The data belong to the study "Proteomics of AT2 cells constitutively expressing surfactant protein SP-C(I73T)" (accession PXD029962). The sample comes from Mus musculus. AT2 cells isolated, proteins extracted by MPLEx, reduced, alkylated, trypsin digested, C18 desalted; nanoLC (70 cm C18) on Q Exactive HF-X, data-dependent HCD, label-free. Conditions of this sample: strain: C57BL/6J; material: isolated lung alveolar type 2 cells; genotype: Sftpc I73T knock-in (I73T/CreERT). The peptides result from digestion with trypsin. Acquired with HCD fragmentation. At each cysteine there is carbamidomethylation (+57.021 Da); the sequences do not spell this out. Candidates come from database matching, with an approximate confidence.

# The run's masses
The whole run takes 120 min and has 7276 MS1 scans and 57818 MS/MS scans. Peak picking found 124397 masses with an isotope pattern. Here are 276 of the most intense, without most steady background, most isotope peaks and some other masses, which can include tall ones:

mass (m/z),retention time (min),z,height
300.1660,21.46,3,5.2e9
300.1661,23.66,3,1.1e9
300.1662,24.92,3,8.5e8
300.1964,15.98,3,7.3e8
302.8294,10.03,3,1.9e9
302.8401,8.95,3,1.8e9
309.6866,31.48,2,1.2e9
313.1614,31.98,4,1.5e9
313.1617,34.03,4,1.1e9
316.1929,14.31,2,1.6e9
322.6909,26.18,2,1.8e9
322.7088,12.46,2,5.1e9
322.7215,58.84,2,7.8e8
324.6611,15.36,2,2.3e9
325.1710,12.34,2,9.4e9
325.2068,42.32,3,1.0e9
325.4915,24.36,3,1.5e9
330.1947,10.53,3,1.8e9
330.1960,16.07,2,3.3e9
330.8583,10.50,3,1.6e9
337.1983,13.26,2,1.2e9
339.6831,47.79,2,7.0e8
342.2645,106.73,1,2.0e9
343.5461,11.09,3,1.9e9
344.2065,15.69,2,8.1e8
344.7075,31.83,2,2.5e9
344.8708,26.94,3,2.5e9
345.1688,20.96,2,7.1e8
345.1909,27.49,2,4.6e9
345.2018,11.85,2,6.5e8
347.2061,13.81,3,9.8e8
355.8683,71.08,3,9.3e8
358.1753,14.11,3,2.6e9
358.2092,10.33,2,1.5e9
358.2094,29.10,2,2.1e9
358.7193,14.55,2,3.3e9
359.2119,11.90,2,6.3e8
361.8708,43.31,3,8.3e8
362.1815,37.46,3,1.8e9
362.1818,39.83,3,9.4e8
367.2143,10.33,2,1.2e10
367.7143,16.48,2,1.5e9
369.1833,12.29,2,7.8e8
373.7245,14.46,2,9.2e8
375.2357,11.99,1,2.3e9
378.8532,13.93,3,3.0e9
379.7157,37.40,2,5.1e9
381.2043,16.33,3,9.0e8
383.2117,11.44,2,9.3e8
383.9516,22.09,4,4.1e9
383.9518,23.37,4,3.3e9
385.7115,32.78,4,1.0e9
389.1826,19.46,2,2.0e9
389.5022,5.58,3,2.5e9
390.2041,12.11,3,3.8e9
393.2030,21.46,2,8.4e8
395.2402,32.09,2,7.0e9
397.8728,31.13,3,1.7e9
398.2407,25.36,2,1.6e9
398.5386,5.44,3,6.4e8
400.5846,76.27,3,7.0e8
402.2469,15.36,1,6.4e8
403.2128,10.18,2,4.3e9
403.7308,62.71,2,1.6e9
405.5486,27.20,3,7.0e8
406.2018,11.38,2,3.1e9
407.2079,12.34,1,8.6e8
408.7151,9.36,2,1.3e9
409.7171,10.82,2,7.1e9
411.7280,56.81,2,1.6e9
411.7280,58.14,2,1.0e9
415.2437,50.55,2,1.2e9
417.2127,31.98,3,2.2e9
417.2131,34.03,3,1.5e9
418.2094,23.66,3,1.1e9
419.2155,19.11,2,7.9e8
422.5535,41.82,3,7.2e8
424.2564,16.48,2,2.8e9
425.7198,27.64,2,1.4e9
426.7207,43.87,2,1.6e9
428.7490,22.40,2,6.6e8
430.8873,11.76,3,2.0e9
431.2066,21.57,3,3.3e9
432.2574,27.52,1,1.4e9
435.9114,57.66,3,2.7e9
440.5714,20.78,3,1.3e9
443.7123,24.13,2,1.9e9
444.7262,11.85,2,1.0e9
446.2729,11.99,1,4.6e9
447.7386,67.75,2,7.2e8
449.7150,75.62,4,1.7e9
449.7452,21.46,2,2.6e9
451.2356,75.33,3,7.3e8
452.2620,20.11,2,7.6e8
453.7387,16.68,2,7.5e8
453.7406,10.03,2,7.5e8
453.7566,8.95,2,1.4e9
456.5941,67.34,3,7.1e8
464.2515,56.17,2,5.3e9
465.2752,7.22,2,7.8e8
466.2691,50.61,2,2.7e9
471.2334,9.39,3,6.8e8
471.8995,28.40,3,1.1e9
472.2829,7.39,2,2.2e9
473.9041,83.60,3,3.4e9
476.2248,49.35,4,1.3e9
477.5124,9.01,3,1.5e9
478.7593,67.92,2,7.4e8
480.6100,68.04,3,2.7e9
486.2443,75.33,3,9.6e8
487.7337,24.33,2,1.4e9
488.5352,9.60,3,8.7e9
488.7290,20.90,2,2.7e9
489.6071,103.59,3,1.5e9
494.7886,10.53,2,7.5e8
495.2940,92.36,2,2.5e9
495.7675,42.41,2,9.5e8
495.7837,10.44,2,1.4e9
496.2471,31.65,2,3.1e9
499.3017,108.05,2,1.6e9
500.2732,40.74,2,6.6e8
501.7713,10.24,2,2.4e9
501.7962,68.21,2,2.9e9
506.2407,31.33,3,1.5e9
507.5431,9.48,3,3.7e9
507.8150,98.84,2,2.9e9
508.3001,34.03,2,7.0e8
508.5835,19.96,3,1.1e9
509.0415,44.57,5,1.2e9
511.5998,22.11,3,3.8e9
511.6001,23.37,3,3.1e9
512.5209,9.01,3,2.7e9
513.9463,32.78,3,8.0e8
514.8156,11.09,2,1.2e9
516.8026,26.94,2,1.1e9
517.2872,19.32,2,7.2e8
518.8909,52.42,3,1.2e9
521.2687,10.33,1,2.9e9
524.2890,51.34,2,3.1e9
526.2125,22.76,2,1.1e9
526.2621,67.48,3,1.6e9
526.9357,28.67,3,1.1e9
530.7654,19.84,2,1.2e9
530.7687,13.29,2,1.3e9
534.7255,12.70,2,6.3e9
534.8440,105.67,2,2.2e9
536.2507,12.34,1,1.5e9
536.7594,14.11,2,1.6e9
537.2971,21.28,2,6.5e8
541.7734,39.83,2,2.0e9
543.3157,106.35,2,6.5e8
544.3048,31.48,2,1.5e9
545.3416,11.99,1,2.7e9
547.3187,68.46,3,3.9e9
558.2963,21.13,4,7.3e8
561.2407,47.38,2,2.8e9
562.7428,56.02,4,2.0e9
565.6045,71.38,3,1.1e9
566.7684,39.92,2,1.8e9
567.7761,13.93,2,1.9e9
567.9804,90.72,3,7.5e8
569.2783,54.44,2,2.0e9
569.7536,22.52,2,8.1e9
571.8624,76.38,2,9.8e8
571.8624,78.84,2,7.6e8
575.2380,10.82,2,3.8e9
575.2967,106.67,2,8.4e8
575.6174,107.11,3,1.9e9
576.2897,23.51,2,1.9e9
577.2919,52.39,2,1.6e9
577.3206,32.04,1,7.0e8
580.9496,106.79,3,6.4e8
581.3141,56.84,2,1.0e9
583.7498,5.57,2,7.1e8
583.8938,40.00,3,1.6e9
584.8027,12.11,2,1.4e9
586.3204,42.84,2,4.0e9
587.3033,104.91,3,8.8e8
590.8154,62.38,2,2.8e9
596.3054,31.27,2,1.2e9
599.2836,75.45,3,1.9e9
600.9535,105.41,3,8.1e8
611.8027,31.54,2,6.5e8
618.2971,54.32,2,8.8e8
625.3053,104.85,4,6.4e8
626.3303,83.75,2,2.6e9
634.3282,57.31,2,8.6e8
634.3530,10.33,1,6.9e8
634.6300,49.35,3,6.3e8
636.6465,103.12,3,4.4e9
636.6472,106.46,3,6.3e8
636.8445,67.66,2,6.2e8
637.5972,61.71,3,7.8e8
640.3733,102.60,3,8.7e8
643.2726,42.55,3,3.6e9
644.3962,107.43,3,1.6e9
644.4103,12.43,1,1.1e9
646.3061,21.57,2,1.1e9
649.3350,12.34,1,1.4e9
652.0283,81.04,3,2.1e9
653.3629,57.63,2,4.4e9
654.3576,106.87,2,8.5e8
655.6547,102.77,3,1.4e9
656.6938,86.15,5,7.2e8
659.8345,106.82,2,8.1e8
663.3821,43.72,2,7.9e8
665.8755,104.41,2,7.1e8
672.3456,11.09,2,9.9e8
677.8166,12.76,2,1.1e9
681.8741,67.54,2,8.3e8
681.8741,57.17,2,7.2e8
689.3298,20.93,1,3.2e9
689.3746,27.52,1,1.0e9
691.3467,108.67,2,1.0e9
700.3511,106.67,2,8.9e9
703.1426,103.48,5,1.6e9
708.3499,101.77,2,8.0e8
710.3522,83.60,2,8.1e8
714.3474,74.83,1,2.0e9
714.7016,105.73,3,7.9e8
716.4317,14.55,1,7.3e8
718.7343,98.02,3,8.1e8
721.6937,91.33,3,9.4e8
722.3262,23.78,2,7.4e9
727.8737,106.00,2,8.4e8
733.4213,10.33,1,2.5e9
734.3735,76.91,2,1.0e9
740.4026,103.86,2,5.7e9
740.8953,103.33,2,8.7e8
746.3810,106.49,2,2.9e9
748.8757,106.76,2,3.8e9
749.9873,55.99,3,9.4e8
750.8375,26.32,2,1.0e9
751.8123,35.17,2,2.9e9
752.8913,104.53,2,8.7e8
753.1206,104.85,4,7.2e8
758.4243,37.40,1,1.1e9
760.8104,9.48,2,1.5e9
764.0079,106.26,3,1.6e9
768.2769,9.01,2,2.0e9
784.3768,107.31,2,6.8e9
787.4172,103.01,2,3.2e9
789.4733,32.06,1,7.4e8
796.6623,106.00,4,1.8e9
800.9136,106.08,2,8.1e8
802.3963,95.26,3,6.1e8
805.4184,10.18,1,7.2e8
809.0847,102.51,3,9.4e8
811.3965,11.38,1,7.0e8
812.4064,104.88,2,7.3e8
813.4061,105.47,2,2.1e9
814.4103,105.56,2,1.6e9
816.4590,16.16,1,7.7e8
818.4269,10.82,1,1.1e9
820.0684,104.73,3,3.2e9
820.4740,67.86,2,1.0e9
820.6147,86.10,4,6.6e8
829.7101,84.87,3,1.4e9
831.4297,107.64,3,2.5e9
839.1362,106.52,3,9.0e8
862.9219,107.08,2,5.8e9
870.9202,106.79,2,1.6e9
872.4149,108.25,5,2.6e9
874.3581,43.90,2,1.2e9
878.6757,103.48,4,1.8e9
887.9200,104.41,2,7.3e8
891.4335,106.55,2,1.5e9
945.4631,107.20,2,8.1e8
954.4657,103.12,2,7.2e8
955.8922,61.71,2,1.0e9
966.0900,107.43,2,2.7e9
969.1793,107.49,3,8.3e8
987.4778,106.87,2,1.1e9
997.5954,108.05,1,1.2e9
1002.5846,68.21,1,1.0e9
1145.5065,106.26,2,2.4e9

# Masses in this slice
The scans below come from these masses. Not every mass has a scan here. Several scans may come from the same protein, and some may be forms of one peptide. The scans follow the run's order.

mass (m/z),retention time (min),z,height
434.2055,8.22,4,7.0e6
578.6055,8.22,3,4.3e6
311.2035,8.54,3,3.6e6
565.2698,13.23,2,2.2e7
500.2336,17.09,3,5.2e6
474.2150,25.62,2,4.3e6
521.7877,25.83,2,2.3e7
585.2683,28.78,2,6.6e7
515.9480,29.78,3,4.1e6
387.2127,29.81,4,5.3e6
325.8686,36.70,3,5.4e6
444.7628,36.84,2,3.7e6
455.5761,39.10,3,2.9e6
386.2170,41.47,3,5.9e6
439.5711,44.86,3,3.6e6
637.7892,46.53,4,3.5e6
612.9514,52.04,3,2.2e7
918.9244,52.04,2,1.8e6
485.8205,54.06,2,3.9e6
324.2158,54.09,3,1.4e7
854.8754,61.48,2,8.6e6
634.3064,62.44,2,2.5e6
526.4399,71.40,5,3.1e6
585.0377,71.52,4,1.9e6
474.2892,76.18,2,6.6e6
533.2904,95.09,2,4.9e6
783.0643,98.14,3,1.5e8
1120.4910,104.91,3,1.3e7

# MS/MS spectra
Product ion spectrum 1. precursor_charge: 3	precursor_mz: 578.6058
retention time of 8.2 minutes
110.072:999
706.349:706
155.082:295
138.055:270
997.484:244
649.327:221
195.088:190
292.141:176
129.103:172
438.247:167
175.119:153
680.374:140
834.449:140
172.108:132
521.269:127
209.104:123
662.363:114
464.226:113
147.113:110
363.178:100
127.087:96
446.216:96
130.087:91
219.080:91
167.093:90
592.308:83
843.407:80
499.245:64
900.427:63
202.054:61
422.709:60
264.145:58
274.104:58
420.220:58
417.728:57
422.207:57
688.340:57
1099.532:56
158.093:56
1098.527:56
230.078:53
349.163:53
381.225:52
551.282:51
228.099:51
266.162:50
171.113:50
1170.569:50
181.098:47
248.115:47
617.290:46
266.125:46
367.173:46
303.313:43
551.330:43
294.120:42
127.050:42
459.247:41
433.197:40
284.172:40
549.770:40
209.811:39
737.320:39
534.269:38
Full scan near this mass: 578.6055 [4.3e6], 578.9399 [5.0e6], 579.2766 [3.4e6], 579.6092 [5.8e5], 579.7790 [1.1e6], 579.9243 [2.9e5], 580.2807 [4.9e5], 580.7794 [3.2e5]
Suggested sequence: GDTPGHATPGHGGATSSAR
Confidence: 0.99
Other possibilities: nothing close
From: Splicing factor 3B subunit 1 (Sf3b1, Q99NB9)
Fragment annotation:
- y1, 175.119
- y4, 420.220
- y5, 521.269
- y6, 592.308
- y7, 649.327
- y8, 706.349
- y9, 843.407
- y9^2, 422.207
- y10, 900.427
- y11, 997.484
- y11^2, 499.245
- y12, 1098.527
- y12^2, 549.770
- b3, 274.104
- b8, 737.320
- y1-NH3, 158.093
- y8-H2O, 688.340
- int PG-CO, 127.087
- int PG, 155.082
- int GH-CO, 167.093
- int GH, 195.088
- int HA, 209.104
- int GHA, 266.125
- int PGH, 292.141
- int PGHG, 349.163
- int PGHA, 363.178
- int GHAT, 367.173
- int PGHAT, 464.226
- immonium H, 110.072
- y9^2 13C, 422.709
- y12 13C, 1099.532

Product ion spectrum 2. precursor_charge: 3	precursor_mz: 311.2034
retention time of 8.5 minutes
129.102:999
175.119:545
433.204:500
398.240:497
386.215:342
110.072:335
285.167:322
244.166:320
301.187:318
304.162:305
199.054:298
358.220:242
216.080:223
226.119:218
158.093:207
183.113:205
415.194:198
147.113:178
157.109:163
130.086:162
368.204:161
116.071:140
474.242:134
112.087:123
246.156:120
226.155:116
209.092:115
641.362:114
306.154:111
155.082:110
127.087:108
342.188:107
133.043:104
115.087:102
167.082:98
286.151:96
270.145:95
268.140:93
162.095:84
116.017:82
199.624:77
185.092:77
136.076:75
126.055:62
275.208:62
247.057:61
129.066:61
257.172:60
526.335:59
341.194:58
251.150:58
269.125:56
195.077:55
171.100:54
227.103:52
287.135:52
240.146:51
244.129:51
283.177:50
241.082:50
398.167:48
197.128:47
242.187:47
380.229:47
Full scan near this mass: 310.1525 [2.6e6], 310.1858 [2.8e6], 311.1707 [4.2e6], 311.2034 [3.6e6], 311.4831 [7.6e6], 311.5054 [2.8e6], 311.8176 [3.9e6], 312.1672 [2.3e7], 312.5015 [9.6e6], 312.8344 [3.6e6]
Suggested sequence: KLQSSLKK
Confidence: 0.80
Other possibilities: KLSNTLKK (confidence 0.05); none of these (confidence 0.15)
From: Transcription factor BTF3 homolog 4 (Btf3l4, Q9CQH7), if the peptide is right
Fragment annotation for the leading candidate:
- y1, 147.113
- y2, 275.208
- b2, 242.187
- y1-H2O, 129.102
- y1-NH3, 130.086

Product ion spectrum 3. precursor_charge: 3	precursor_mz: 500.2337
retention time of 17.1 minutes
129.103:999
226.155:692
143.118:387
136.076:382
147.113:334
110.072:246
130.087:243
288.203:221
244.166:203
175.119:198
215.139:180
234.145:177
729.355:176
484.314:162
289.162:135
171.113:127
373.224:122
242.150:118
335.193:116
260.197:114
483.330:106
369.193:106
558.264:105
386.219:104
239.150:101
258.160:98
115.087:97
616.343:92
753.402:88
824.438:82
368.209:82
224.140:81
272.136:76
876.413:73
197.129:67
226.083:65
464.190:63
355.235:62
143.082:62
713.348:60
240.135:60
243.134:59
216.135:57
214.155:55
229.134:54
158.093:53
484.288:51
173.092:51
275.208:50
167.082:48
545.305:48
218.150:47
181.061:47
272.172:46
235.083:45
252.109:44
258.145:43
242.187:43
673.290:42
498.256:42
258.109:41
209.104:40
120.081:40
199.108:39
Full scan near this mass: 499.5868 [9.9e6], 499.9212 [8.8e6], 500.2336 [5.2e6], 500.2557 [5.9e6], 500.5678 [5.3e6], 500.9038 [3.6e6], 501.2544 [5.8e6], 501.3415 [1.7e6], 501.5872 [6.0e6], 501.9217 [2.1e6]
Suggested sequence: LEENHYNTYTSK
Confidence: 0.99
Other possibilities: nothing close
From: Fibroblast growth factor 1 (Fgf1, P61148)
Fragment annotation:
- y1, 147.113
- y2, 234.145
- y3, 335.193
- y4, 498.256
- y6, 713.348
- y7, 876.413
- b2, 243.134
- y1-H2O, 129.103
- y1-NH3, 130.087
- y2-H2O, 216.135
- a2, 215.139
- immonium H, 110.072
- immonium Y, 136.076

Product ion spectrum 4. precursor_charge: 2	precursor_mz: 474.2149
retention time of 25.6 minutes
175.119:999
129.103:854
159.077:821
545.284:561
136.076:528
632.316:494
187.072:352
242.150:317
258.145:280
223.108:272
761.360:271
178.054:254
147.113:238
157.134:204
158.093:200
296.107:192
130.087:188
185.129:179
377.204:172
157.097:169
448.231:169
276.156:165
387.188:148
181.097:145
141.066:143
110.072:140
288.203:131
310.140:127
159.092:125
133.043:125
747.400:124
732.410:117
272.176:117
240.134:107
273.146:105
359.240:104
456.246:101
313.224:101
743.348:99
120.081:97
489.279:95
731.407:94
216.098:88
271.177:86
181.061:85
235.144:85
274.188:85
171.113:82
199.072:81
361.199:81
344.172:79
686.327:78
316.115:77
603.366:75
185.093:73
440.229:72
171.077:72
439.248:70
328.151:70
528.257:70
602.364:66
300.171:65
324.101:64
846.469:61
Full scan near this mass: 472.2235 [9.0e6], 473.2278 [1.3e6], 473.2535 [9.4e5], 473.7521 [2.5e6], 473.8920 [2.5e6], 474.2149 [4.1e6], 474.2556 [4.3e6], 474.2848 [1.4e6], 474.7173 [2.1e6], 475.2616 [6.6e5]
Suggested sequence: DAESPSWR
Confidence: 0.99
Other possibilities: nothing close
From: Unconventional myosin-Ic (Myo1c, Q9WTI7)
Fragment annotation:
- y1, 175.119
- y2, 361.199
- y3, 448.231
- y4, 545.284
- y4^2, 273.146
- y5, 632.316
- y6, 761.360
- b2, 187.072
- b3, 316.115
- y1-NH3, 158.093
- y2-NH3, 344.172
- y4-NH3, 528.257
- y6-H2O, 743.348
- a2, 159.077
- immonium W, 159.092

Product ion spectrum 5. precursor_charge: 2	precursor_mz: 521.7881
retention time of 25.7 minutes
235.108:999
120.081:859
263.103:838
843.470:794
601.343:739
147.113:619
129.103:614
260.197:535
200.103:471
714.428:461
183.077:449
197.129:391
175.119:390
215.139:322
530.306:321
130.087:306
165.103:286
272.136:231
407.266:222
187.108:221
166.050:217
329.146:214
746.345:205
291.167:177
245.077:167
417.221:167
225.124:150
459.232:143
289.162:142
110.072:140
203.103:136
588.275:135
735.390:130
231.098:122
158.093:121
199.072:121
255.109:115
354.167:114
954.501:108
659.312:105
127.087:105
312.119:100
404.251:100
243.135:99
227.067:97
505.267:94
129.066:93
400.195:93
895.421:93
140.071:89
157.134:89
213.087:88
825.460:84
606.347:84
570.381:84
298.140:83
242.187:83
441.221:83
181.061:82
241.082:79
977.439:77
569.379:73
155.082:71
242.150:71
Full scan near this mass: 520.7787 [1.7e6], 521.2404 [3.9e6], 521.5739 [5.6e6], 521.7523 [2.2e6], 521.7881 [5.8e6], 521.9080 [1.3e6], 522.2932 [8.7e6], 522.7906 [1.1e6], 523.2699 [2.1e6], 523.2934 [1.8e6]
Suggested sequence: AQEIALQNR
Confidence: 0.99
Other possibilities: nothing close
From: Methylcrotonoyl-CoA carboxylase beta chain, mitochondrial (Mccc2, Q3ULD5)
Fragment annotation:
- y1, 175.119
- y2, 289.162
- y3, 417.221
- y4, 530.306
- y5, 601.343
- y6, 714.428
- y7, 843.470
- b2, 200.103
- b3, 329.146
- y1-NH3, 158.093
- y2-NH3, 272.136
- y3-NH3, 400.195
- y7-H2O, 825.460
- y8-NH3, 954.501
- b2-NH3, 183.077
- b3-NH3, 312.119

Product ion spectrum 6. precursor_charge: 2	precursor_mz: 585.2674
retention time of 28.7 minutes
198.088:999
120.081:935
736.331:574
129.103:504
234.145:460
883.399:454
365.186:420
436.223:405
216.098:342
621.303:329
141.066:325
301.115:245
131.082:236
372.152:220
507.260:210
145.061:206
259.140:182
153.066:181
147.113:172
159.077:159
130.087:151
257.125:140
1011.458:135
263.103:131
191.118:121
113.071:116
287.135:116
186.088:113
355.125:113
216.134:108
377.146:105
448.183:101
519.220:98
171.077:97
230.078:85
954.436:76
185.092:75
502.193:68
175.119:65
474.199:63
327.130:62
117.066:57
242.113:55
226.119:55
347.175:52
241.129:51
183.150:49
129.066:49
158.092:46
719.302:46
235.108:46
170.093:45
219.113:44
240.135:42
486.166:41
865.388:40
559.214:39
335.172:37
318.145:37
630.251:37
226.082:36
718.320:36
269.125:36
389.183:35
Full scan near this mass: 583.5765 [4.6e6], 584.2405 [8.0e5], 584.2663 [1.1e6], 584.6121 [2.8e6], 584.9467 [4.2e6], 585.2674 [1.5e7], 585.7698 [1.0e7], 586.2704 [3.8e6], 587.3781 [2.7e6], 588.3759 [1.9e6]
Suggested sequence: ASGAFDNAAMSK
Confidence: 0.99
Other possibilities: nothing close
From: Sodium-dependent phosphate transport protein 2B (Slc34a2, Q9DBP0)
Fragment annotation:
- y1, 147.113
- y2, 234.145
- y3, 365.186
- y4, 436.223
- y5, 507.260
- y6, 621.303
- y7, 736.331
- y8, 883.399
- y9, 954.436
- y10, 1011.458
- b2, 159.077
- b3, 216.098
- b4, 287.135
- y1-H2O, 129.103
- y1-NH3, 130.087
- y2-H2O, 216.134
- y3-H2O, 347.175
- y7-H2O, 718.320
- y7-NH3, 719.302
- y8-H2O, 865.388
- b2-H2O, 141.066
- b3-H2O, 198.088
- b4-H2O, 269.125
- a2, 131.082
- a4, 259.140
- int SG-CO, 117.066
- int GA, 129.066
- int SG, 145.061
- int NA-CO, 158.092
- int NA, 186.088
- int AF-CO, 191.118
- int AF, 219.113
- int DN, 230.078
- int FD-CO, 235.108
- int NAA, 257.125
- int FD, 263.103
- int DNA, 301.115
- int DNAA, 372.152
- int FDN, 377.146
- int AFDN, 448.183
- immonium F, 120.081

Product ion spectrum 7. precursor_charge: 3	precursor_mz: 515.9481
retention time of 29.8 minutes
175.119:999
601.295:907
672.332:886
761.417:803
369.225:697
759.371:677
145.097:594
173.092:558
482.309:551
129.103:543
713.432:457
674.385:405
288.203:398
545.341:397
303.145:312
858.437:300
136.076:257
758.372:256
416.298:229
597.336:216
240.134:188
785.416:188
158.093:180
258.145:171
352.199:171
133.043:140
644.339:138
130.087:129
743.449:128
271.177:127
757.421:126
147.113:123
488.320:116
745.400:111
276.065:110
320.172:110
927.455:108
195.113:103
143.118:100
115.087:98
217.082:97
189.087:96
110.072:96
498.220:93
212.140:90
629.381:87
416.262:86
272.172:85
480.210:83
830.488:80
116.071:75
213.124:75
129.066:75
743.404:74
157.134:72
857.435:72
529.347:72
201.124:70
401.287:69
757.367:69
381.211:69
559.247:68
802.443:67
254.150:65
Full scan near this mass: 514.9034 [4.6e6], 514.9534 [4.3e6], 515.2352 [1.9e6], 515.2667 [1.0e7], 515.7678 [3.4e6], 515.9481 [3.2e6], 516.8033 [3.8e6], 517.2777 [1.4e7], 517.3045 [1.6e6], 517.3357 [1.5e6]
Suggested sequence: IDRTDAISEEKLR
Confidence: 0.99
Other possibilities: nothing close
From: small monomeric GTPase (Sar1a, Q99JZ4)
Fragment annotation:
- y1, 175.119
- y2, 288.203
- y3, 416.298
- y4, 545.341
- y5, 674.385
- y6, 761.417
- y6^2, 381.211
- b5, 601.295
- b6, 672.332
- b7, 785.416
- y1-NH3, 158.093
- y2-NH3, 271.177
- y6-H2O, 743.404
- a2, 201.124
- a6, 644.339
- a7, 757.421
Looks chimeric with: TAVCDIPPR/2 at m/z 514.77, with b2 173.092, y2 272.172, y3 369.225, y4 482.309, y5 597.336, y6 757.367

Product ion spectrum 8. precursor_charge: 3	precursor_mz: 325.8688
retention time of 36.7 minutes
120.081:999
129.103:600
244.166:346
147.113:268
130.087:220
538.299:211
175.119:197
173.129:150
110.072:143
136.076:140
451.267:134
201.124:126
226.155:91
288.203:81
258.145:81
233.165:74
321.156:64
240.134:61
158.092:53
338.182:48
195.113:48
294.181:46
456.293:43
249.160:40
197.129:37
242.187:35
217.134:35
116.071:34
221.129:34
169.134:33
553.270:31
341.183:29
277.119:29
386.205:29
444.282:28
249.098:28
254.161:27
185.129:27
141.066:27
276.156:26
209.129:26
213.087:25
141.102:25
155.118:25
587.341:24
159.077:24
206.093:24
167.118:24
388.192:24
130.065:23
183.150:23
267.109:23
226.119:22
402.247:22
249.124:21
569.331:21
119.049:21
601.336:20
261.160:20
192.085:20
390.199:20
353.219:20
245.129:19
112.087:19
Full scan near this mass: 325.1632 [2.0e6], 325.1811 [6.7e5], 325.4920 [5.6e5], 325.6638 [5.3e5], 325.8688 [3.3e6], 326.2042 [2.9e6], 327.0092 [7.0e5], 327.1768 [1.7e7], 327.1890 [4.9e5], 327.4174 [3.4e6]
Suggested sequence: FLKETIPK
Confidence: 0.95
Other possibilities: nothing close
From: Regulator of microtubule dynamics protein 2 (Rmdn2, Q8BSE0)
Fragment annotation:
- y1, 147.113
- y2, 244.166
- y5, 587.341
- b2, 261.160
- y1-H2O, 129.103
- y1-NH3, 130.087
- y2-H2O, 226.155
- y5-H2O, 569.331
- b5-H2O, 601.336
- a2, 233.165
- immonium F, 120.081

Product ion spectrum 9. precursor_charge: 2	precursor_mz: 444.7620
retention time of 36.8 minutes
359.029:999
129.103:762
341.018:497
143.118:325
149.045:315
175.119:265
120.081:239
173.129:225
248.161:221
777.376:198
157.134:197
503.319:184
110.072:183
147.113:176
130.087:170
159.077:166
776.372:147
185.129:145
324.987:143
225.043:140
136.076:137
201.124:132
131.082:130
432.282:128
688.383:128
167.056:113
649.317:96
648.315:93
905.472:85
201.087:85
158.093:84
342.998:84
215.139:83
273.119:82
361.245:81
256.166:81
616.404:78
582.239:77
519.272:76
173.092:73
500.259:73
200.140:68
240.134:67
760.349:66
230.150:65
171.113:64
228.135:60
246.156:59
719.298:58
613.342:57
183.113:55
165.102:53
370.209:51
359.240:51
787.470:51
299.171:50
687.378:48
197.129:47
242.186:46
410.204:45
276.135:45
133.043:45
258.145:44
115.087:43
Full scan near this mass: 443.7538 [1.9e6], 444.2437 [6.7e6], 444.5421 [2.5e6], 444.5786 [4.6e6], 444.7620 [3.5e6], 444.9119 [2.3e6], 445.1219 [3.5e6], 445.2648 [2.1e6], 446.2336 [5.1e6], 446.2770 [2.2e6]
Suggested sequence: TGNLAALTK
Confidence: 0.99
Other possibilities: nothing close
From: Dymeclin (Dym, Q8CHY3)
Fragment annotation:
- y1, 147.113
- y2, 248.161
- y3, 361.245
- y4, 432.282
- y5, 503.319
- y6, 616.404
- y8, 787.470
- b2, 159.077
- b3, 273.119
- y1-H2O, 129.103
- y1-NH3, 130.087
- y2-H2O, 230.150
- a2, 131.082

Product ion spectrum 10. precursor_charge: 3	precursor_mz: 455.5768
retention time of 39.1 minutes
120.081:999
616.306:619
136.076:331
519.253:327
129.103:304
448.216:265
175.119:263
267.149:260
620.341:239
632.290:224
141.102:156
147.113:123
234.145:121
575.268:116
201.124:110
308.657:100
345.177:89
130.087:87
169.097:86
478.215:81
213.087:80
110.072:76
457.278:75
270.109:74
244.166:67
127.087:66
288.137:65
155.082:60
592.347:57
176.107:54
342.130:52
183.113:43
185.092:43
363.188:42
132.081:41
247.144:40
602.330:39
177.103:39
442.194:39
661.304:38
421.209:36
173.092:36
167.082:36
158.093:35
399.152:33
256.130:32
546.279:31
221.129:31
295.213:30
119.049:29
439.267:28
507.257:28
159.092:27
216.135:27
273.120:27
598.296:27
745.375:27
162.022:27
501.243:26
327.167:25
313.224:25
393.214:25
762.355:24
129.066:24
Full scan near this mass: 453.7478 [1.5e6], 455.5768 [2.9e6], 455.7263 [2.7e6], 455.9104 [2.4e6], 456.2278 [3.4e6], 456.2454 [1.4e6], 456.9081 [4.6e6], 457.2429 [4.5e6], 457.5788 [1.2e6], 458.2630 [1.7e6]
Suggested sequence: KALSGYLGPDESK
Confidence: 0.75
Other possibilities: none of these (confidence 0.25)
Fragment annotation:
- y1, 147.113
- y2, 234.145
- y3, 363.188
- y4, 478.215
- y5, 575.268
- y5^2, 288.137
- y6, 632.290
- y7, 745.375
- b3, 313.224
- b5, 457.278
- b6, 620.341
- y1-H2O, 129.103
- y1-NH3, 130.087
- y2-H2O, 216.135
- y3-H2O, 345.177
- y3-H2O^2, 173.092
- b2-NH3, 183.113
- b3-H2O, 295.213
- b5-H2O, 439.267
- b6-H2O, 602.330
- a6, 592.347
- int GPD, 270.109
- int PDE, 342.130
- int GPDE, 399.152
- int LSGY, 421.209
- immonium Y, 136.076

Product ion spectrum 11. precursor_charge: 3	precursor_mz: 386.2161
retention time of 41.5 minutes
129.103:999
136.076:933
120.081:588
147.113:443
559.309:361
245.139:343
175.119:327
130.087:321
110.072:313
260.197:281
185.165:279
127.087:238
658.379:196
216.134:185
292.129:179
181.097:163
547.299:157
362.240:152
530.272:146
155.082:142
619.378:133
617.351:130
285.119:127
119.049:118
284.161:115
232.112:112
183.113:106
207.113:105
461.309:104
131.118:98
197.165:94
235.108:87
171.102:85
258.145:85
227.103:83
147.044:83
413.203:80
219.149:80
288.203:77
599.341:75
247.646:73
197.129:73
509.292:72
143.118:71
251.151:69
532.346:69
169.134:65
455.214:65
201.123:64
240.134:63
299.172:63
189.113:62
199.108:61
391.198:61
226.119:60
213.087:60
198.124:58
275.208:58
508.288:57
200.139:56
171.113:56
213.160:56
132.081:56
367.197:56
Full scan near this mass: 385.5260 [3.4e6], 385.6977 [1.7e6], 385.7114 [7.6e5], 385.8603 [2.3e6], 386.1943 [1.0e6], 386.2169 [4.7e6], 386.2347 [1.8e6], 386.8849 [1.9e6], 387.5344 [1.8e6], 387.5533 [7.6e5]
Suggested sequence: YQVFSAVSKK
Confidence: 0.90
Other possibilities: nothing close
From: N-myc-interactor (Nmi, O35309)
Fragment annotation:
- y1, 147.113
- y2, 275.208
- y3, 362.240
- y4, 461.309
- y5, 532.346
- y6, 619.378
- b2, 292.129
- b3, 391.198
- y1-H2O, 129.103
- y1-NH3, 130.087
- int SAV-H2O, 240.134
- int SAV, 258.145
- immonium F, 120.081
- immonium Y, 136.076

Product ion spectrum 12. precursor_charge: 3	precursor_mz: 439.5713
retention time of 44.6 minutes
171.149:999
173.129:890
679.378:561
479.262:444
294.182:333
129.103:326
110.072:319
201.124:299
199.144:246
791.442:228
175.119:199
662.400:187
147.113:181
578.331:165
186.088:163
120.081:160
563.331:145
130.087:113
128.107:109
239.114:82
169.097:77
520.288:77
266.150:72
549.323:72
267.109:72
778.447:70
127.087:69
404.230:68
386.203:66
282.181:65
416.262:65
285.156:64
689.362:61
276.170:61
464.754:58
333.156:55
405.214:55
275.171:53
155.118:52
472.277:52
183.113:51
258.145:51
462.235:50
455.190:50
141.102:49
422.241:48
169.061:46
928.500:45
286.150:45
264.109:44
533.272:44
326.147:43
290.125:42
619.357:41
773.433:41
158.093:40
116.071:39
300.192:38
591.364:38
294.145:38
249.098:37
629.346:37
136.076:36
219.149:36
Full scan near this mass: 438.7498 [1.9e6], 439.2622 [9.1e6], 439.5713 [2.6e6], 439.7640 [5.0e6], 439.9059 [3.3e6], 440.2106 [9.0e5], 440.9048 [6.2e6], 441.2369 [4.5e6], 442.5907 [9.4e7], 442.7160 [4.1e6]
Suggested sequence: TVSTHEVFLQR
Confidence: 0.99
Other possibilities: nothing close
From: Sorting nexin-5 (Snx5, Q9D8U8)
Fragment annotation:
- y1, 175.119
- y3, 416.262
- y4, 563.331
- y5, 662.400
- y6, 791.442
- y7, 928.500
- y7^2, 464.754
- b2, 201.124
- y1-NH3, 158.093
- y2-NH3, 286.150
- y6-H2O, 773.433
- b2-H2O, 183.113
- a2, 173.129
- int STH, 326.147
- int STHE, 455.190
- immonium H, 110.072
- immonium F, 120.081
Looks chimeric with: VVTVGQFK/2 at m/z 439.26, with y1 147.113, b2 199.144, y2 294.182, b3 300.192, y3 422.241, y4 479.262, y5 578.331, y6 679.378, y7 778.447

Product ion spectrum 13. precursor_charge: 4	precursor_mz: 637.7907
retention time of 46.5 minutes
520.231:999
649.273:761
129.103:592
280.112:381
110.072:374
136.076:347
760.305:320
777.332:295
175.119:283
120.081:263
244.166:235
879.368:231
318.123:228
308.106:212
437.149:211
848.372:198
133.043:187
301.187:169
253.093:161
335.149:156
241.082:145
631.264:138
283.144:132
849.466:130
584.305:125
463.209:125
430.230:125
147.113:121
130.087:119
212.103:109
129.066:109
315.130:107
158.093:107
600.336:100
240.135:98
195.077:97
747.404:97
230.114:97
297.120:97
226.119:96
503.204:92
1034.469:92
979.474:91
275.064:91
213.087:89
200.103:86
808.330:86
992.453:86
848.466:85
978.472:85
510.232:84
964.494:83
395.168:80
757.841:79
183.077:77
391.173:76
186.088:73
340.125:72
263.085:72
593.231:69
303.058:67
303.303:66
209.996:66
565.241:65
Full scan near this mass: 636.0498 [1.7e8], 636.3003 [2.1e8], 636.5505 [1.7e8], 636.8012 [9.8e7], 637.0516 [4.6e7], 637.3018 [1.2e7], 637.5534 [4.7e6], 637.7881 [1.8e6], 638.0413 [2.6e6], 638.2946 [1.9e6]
Suggested sequence: CFEKNEAIQAAHDSVAQEGQCR
Confidence: 0.99
Other possibilities: nothing close
From: Ubiquitin carboxyl-terminal hydrolase isozyme L1 (Uchl1, Q9R0P9)
Fragment annotation:
- y1, 175.119
- y2, 335.149
- y3, 463.209
- y4, 520.231
- y5, 649.273
- y6, 777.332
- y7, 848.372
- y9, 1034.469
- b2, 308.106
- b3, 437.149
- b4, 565.241
- b6, 808.330
- b7, 879.368
- b8, 992.453
- b13^2, 757.841
- y1-NH3, 158.093
- y2-NH3, 318.123
- y4-NH3, 503.204
- y5-H2O, 631.264
- y6-NH3, 760.305
- a1, 133.043
- a2, 280.112
- int GQ, 186.088
- int QA, 200.103
- int HD, 253.093
- int NEA-H2O, 297.120
- int NEA, 315.130
- int HDS, 340.125
- int AAHD, 395.168
- immonium H, 110.072
- immonium F, 120.081

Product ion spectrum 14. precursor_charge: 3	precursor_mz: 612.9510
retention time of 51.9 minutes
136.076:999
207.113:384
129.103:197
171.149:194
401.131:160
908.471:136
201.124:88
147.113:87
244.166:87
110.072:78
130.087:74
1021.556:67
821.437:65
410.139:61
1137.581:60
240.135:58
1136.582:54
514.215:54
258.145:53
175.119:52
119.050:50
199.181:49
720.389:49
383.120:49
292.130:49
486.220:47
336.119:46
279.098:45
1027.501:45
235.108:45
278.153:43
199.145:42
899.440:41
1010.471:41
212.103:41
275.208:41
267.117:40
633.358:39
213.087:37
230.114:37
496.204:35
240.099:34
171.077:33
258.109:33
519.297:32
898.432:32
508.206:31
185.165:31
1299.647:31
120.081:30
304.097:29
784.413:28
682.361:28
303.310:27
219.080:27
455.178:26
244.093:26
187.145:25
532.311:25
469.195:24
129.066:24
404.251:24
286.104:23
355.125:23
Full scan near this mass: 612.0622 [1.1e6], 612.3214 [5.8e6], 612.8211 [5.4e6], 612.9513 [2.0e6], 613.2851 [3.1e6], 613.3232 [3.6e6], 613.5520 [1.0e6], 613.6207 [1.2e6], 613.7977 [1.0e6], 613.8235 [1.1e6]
Suggested sequence: AYGDMYDLSTSTQEKK
Confidence: 0.99
Other possibilities: nothing close
From: Regulator of microtubule dynamics protein 2 (Rmdn2, Q8BSE0)
Fragment annotation:
- y1, 147.113
- y2, 275.208
- y3, 404.251
- y4, 532.311
- y5, 633.358
- y6, 720.389
- y7, 821.437
- y8, 908.471
- y9, 1021.556
- y10, 1136.582
- y11, 1299.647
- b2, 235.108
- b3, 292.130
- y1-H2O, 129.103
- y1-NH3, 130.087
- y4-NH3^2, 258.145
- a2, 207.113
- int LS, 201.124
- int TQ-H2O, 212.103
- int TQ, 230.114
- int QE-H2O, 240.099
- int QE, 258.109
- int YD, 279.098
- int GDM, 304.097
- int YGD, 336.119
- int DMY, 410.139
- immonium Y, 136.076
- y10 13C, 1137.581

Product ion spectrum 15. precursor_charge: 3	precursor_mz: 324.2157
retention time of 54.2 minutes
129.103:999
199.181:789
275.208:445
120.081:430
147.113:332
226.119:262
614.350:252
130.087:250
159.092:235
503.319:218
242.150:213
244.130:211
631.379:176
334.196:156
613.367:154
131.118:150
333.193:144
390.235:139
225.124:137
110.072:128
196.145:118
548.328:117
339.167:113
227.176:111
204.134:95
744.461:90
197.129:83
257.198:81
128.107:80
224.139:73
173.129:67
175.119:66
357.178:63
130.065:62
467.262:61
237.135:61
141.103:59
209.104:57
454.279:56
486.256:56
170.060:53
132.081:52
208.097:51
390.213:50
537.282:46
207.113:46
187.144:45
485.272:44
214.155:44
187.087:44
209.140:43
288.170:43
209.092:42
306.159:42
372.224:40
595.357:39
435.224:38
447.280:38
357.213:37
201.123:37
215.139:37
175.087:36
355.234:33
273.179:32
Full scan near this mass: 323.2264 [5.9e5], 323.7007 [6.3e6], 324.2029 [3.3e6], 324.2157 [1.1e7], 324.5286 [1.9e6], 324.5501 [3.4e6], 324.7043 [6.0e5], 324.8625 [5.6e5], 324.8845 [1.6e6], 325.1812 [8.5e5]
Suggested sequence: LIIQLDKK
Confidence: 0.99
Other possibilities: nothing close
From: Sodium-dependent phosphate transport protein 2B (Slc34a2, Q9DBP0)
Fragment annotation:
- y1, 147.113
- y2, 275.208
- y3, 390.235
- y4, 503.319
- y5, 631.379
- y6, 744.461
- b2, 227.176
- y1-H2O, 129.103
- y1-NH3, 130.087
- y2-H2O, 257.198
- y3-H2O, 372.224
- y5-H2O, 613.367
- y5-NH3, 614.350
- a2, 199.181
- int IIQ, 355.234
- int QLD, 357.178
- int LDK, 357.213
- int QLDK, 485.272

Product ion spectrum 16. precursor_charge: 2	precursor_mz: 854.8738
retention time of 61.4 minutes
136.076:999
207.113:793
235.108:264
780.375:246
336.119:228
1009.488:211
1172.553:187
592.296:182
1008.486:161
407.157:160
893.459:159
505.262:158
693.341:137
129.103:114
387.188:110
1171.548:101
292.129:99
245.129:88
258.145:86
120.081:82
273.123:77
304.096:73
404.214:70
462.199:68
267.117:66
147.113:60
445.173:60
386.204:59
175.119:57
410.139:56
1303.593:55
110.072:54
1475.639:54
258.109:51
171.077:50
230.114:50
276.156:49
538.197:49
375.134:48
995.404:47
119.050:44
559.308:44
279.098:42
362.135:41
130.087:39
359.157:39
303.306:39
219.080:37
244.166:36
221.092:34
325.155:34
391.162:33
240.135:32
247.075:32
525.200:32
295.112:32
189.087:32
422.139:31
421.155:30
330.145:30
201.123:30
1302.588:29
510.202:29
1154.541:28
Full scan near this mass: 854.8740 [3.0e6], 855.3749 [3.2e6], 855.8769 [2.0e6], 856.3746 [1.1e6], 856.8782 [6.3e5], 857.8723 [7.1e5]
Against scan 14, this peptide measures about 128.10 Da lighter. The peaks in common include that scan's b2, b3 and y1. Shifted by that mass: that scan's y3 to 276.156 (y2 here), y4 to 404.214 (y3 here), y5 to 505.262 (y4 here), y6 to 592.296 (y5 here), y7 to 693.341 (y6 here).
Suggested sequence: AYGDMYDLSTSTQEK
Confidence: 0.99
Other possibilities: nothing close
From: Regulator of microtubule dynamics protein 2 (Rmdn2, Q8BSE0)
Fragment annotation:
- y1, 147.113
- y2, 276.156
- y3, 404.214
- y4, 505.262
- y5, 592.296
- y6, 693.341
- y7, 780.375
- y8, 893.459
- y9, 1008.486
- y10, 1171.548
- y11, 1302.588
- b2, 235.108
- b3, 292.129
- b4, 407.157
- b5, 538.197
- y1-H2O, 129.103
- y1-NH3, 130.087
- y2-H2O, 258.145
- y3-H2O, 386.204
- y3-NH3, 387.188
- a2, 207.113
- a5, 510.202
- int ST-H2O, 171.077
- int ST, 189.087
- int LS, 201.123
- int DM-CO, 219.080
- int YG, 221.092
- int TQ, 230.114
- int DM, 247.075
- int QE, 258.109
- int MY-CO, 267.117
- int YD, 279.098
- int MY, 295.112
- int GDM, 304.096
- int YGD, 336.119
- int TQE, 359.157
- int DMY, 410.139
- immonium Y, 136.076

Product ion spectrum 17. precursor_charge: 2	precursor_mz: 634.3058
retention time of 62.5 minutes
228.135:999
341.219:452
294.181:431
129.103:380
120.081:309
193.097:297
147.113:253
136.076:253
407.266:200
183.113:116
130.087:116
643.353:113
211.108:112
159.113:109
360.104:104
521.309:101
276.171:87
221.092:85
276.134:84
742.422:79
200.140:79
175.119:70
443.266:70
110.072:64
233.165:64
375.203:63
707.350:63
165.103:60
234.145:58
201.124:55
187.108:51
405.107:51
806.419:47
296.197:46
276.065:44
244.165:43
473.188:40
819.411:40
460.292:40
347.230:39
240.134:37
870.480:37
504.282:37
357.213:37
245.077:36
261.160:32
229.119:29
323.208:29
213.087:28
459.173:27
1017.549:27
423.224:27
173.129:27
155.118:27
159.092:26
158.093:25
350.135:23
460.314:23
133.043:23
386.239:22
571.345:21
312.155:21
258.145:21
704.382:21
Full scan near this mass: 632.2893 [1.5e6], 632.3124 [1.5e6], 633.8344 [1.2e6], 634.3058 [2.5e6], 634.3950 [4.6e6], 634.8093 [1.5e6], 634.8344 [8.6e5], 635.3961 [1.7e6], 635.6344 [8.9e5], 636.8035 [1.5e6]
Suggested sequence: GYEVDEDIISK
Confidence: 0.99
Other possibilities: nothing close
From: Torsin-1A (Tor1a, Q9ER39)
Fragment annotation:
- y1, 147.113
- y2, 234.145
- y3, 347.230
- y4, 460.314
- y6, 704.382
- y7, 819.411
- b2, 221.092
- b3, 350.135
- y1-H2O, 129.103
- y1-NH3, 130.087
- a2, 193.097
- immonium Y, 136.076

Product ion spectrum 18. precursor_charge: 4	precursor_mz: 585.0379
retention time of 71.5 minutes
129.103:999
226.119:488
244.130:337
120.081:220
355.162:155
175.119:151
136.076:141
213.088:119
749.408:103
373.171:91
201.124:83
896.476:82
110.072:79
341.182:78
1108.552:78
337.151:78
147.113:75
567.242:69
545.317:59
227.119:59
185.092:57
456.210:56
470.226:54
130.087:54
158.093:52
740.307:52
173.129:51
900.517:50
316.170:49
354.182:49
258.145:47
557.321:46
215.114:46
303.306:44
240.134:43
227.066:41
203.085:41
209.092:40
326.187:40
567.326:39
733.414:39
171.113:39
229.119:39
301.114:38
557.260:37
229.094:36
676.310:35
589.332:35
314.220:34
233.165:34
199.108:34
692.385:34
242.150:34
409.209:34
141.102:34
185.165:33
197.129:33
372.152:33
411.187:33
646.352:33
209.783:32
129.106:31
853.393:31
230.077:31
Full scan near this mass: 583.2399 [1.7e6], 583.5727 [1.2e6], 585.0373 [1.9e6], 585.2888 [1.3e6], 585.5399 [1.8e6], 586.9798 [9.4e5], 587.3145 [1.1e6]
Suggested sequence: IGGDAATTVNNNTPDFGFGGQKR
Confidence: 0.90
Other possibilities: nothing close
From: Far upstream element-binding protein 2 (Khsrp, Q3U0V1)
Fragment annotation:
- y1, 175.119
- y5, 545.317
- y6, 692.385
- y7, 749.408
- y8, 896.476
- y10, 1108.552
- b2, 171.113
- y1-NH3, 158.093
- immonium F, 120.081

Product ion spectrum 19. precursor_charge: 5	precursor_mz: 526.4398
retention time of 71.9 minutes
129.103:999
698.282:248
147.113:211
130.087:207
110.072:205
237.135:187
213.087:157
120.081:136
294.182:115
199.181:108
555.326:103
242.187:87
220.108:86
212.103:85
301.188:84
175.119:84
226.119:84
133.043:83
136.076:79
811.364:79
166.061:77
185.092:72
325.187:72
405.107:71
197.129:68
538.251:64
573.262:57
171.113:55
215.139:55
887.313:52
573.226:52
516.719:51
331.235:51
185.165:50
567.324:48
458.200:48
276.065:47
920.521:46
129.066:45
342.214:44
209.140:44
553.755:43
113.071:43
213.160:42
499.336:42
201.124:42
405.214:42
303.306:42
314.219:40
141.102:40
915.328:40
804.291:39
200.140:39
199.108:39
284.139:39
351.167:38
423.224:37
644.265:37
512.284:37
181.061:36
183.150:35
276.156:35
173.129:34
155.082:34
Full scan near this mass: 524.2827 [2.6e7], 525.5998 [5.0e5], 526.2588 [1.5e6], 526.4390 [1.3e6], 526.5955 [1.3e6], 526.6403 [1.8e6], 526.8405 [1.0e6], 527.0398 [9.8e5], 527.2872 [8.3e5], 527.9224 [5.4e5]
Suggested sequence: none found

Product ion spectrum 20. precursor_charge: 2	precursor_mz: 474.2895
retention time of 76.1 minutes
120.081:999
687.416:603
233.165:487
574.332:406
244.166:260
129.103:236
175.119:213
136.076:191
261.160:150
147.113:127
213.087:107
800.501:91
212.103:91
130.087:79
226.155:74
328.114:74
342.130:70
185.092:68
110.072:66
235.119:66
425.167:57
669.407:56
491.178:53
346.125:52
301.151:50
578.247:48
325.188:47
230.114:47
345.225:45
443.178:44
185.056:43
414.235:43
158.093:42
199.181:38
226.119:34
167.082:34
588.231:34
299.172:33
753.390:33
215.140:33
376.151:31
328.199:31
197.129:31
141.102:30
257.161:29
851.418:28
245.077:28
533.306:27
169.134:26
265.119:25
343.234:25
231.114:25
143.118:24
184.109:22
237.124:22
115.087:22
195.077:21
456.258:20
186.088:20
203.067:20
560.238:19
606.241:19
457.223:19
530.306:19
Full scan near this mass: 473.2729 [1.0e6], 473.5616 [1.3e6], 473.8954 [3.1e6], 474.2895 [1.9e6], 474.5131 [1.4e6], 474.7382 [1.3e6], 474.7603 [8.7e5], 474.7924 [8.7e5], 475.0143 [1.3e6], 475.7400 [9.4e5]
Suggested sequence: unidentified

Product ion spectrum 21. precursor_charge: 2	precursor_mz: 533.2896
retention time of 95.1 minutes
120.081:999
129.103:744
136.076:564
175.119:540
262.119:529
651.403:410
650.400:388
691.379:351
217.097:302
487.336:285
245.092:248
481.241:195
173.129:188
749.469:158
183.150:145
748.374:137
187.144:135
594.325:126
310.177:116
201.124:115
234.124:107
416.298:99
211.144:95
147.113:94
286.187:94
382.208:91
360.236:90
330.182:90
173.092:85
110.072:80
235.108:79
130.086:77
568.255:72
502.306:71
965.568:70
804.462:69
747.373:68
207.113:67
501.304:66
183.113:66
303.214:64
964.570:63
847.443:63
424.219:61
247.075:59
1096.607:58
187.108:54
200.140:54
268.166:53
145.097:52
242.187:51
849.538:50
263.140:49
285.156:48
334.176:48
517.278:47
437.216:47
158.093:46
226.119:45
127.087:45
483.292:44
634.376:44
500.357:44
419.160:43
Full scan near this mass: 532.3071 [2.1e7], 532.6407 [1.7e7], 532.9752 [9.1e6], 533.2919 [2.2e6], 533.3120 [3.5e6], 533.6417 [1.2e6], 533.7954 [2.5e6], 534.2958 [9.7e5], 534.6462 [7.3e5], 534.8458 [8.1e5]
Suggested sequence: FNLPLGNYK
Confidence: 0.99
Other possibilities: nothing close
From: Fibroblast growth factor 1 (Fgf1, P61148)
Fragment annotation:
- y1, 147.113
- y2, 310.177
- y3, 424.219
- y4, 481.241
- y5, 594.325
- y6, 691.379
- y7, 804.462
- b2, 262.119
- y1-H2O, 129.103
- y1-NH3, 130.086
- b2-NH3, 245.092
- a2, 234.124
- int PLG, 268.166
- int LGN, 285.156
- int PLGN, 382.208
- immonium F, 120.081
- immonium Y, 136.076

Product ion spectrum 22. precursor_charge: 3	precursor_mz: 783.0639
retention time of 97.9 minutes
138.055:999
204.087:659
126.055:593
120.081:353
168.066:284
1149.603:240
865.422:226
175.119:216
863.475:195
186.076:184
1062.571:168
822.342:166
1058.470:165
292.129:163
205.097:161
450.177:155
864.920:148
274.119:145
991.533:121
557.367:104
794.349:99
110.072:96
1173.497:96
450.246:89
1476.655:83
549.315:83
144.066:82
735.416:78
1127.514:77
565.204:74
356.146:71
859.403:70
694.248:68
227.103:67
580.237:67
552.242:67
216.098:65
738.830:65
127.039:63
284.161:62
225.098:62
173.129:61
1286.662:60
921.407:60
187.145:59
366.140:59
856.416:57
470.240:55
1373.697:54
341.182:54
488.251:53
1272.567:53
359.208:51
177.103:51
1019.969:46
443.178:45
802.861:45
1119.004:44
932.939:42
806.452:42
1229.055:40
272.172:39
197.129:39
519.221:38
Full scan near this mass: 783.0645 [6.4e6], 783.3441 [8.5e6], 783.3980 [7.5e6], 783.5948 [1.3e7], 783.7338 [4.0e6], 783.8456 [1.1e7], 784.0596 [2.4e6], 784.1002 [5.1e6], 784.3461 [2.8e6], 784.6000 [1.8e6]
Suggested sequence: FGSLTLPEESHSAQGASVVFQR
Confidence: 0.99
Other possibilities: nothing close
From: Regulator of microtubule dynamics protein 2 (Rmdn2, Q8BSE0)
Fragment annotation:
- y1, 175.119
- y3, 450.246
- y4, 549.315
- y6, 735.416
- y7, 806.452
- y8, 863.475
- y9, 991.533
- y10, 1062.571
- y11, 1149.603
- y12, 1286.662
- y13, 1373.697
- y16^2, 864.920
- b2, 205.097
- b3, 292.129
- y6-H2O^2, 359.208
- b3-H2O, 274.119
- b5-H2O, 488.251
- a2, 177.103
- int GAS, 216.098
- int PEE, 356.146
- int PEES, 443.178
- int PEESH, 580.237
- immonium H, 110.072
- immonium F, 120.081
- y16^2 13C, 865.422

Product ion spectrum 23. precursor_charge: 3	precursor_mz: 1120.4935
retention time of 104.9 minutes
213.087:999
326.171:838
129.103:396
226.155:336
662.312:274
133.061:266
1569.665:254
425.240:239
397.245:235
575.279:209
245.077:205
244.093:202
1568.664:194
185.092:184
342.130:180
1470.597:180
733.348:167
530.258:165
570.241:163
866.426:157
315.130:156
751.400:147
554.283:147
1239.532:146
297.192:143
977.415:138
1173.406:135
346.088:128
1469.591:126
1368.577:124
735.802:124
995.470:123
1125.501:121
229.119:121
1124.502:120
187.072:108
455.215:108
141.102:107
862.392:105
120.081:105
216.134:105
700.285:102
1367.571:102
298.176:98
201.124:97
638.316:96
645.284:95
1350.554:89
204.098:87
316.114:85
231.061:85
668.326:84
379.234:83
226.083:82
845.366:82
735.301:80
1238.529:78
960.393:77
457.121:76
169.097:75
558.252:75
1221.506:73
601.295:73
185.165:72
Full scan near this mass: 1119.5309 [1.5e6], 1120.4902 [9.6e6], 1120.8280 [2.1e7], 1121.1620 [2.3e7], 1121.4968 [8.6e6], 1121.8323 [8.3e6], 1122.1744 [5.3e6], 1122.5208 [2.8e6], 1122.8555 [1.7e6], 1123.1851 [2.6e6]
Suggested sequence: APKPEDIDEEDDDVPDLVENFDEASKNEAN
Confidence: 0.99
Other possibilities: nothing close
From: Transcription factor BTF3 homolog 4 (Btf3l4, Q9CQH7)
Fragment annotation:
- y1, 133.061
- y2, 204.098
- y5, 575.279
- y6, 662.312
- y7, 733.348
- y8, 862.392
- y9, 977.415
- y11, 1238.529
- y12, 1367.571
- b2, 169.097
- b3, 297.192
- b6, 638.316
- b7, 751.400
- b8, 866.426
- b9, 995.470
- b10, 1124.502
- b11, 1239.532
- b13, 1469.591
- b13^2, 735.301
- b14, 1568.664
- y2-NH3, 187.072
- y3-H2O, 315.130
- y3-NH3, 316.114
- y5-NH3, 558.252
- y6-NH3, 645.284
- y8-NH3, 845.366
- y9-NH3, 960.393
- y12-NH3, 1350.554
- a2, 141.102
- int PDL, 326.171
- int PED, 342.130
- int DDD, 346.088
- int VPDL, 425.240
- int PEDI, 455.215
- int PDLVE, 554.283
- int PEDID, 570.241
- int PDLVEN, 668.326
- immonium F, 120.081
- b13^2 13C, 735.802
- b10 13C, 1125.501
- y12 13C, 1368.577
- b13 13C, 1470.597
- b14 13C, 1569.665

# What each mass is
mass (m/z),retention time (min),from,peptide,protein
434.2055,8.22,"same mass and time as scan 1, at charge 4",GDTPGHATPGHGGATSSAR,Sf3b1
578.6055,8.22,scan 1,GDTPGHATPGHGGATSSAR,Sf3b1
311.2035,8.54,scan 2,KLQSSLKK (uncertain),"Btf3l4, if the peptide is right"
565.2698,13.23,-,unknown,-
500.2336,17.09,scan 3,LEENHYNTYTSK,Fgf1
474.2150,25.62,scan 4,DAESPSWR,Myo1c
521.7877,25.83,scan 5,AQEIALQNR,Mccc2
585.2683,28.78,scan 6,ASGAFDNAAMSK,Slc34a2
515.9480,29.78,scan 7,IDRTDAISEEKLR,Sar1a
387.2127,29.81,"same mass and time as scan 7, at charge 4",IDRTDAISEEKLR,Sar1a
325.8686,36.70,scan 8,FLKETIPK,Rmdn2
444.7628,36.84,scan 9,TGNLAALTK,Dym
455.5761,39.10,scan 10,KALSGYLGPDESK (uncertain),-
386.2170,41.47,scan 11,YQVFSAVSKK,Nmi
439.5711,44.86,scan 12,TVSTHEVFLQR,Snx5
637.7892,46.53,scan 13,CFEKNEAIQAAHDSVAQEGQCR,Uchl1
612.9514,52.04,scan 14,AYGDMYDLSTSTQEKK,Rmdn2
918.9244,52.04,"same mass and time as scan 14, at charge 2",AYGDMYDLSTSTQEKK,Rmdn2
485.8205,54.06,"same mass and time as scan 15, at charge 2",LIIQLDKK,Slc34a2
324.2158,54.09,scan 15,LIIQLDKK,Slc34a2
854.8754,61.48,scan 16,AYGDMYDLSTSTQEK,Rmdn2
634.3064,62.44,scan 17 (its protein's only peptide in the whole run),GYEVDEDIISK,Tor1a (rests on one peptide)
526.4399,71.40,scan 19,unknown,-
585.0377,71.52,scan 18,IGGDAATTVNNNTPDFGFGGQKR,Khsrp
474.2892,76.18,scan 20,unknown,-
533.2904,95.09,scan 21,FNLPLGNYK,Fgf1
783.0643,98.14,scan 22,FGSLTLPEESHSAQGASVVFQR,Rmdn2
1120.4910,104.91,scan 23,APKPEDIDEEDDDVPDLVENFDEASKNEAN,Btf3l4

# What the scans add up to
- Scans 3 and 21: 2 peptides of Fibroblast growth factor 1 (Fgf1, P61148). These scans cover residues 16-24 and 104-115 of its 155 residues.
- Scans 6 and 15: 2 peptides of Sodium-dependent phosphate transport protein 2B (Slc34a2, Q9DBP0). These scans cover residues 274-281 and 662-673 of its 697 residues.
- Scans 8, 14, 16 and 22: 4 peptides of Regulator of microtubule dynamics protein 2 (Rmdn2, Q8BSE0). These scans cover residues 49-70, 95-102 and 223-238 of its 410 residues.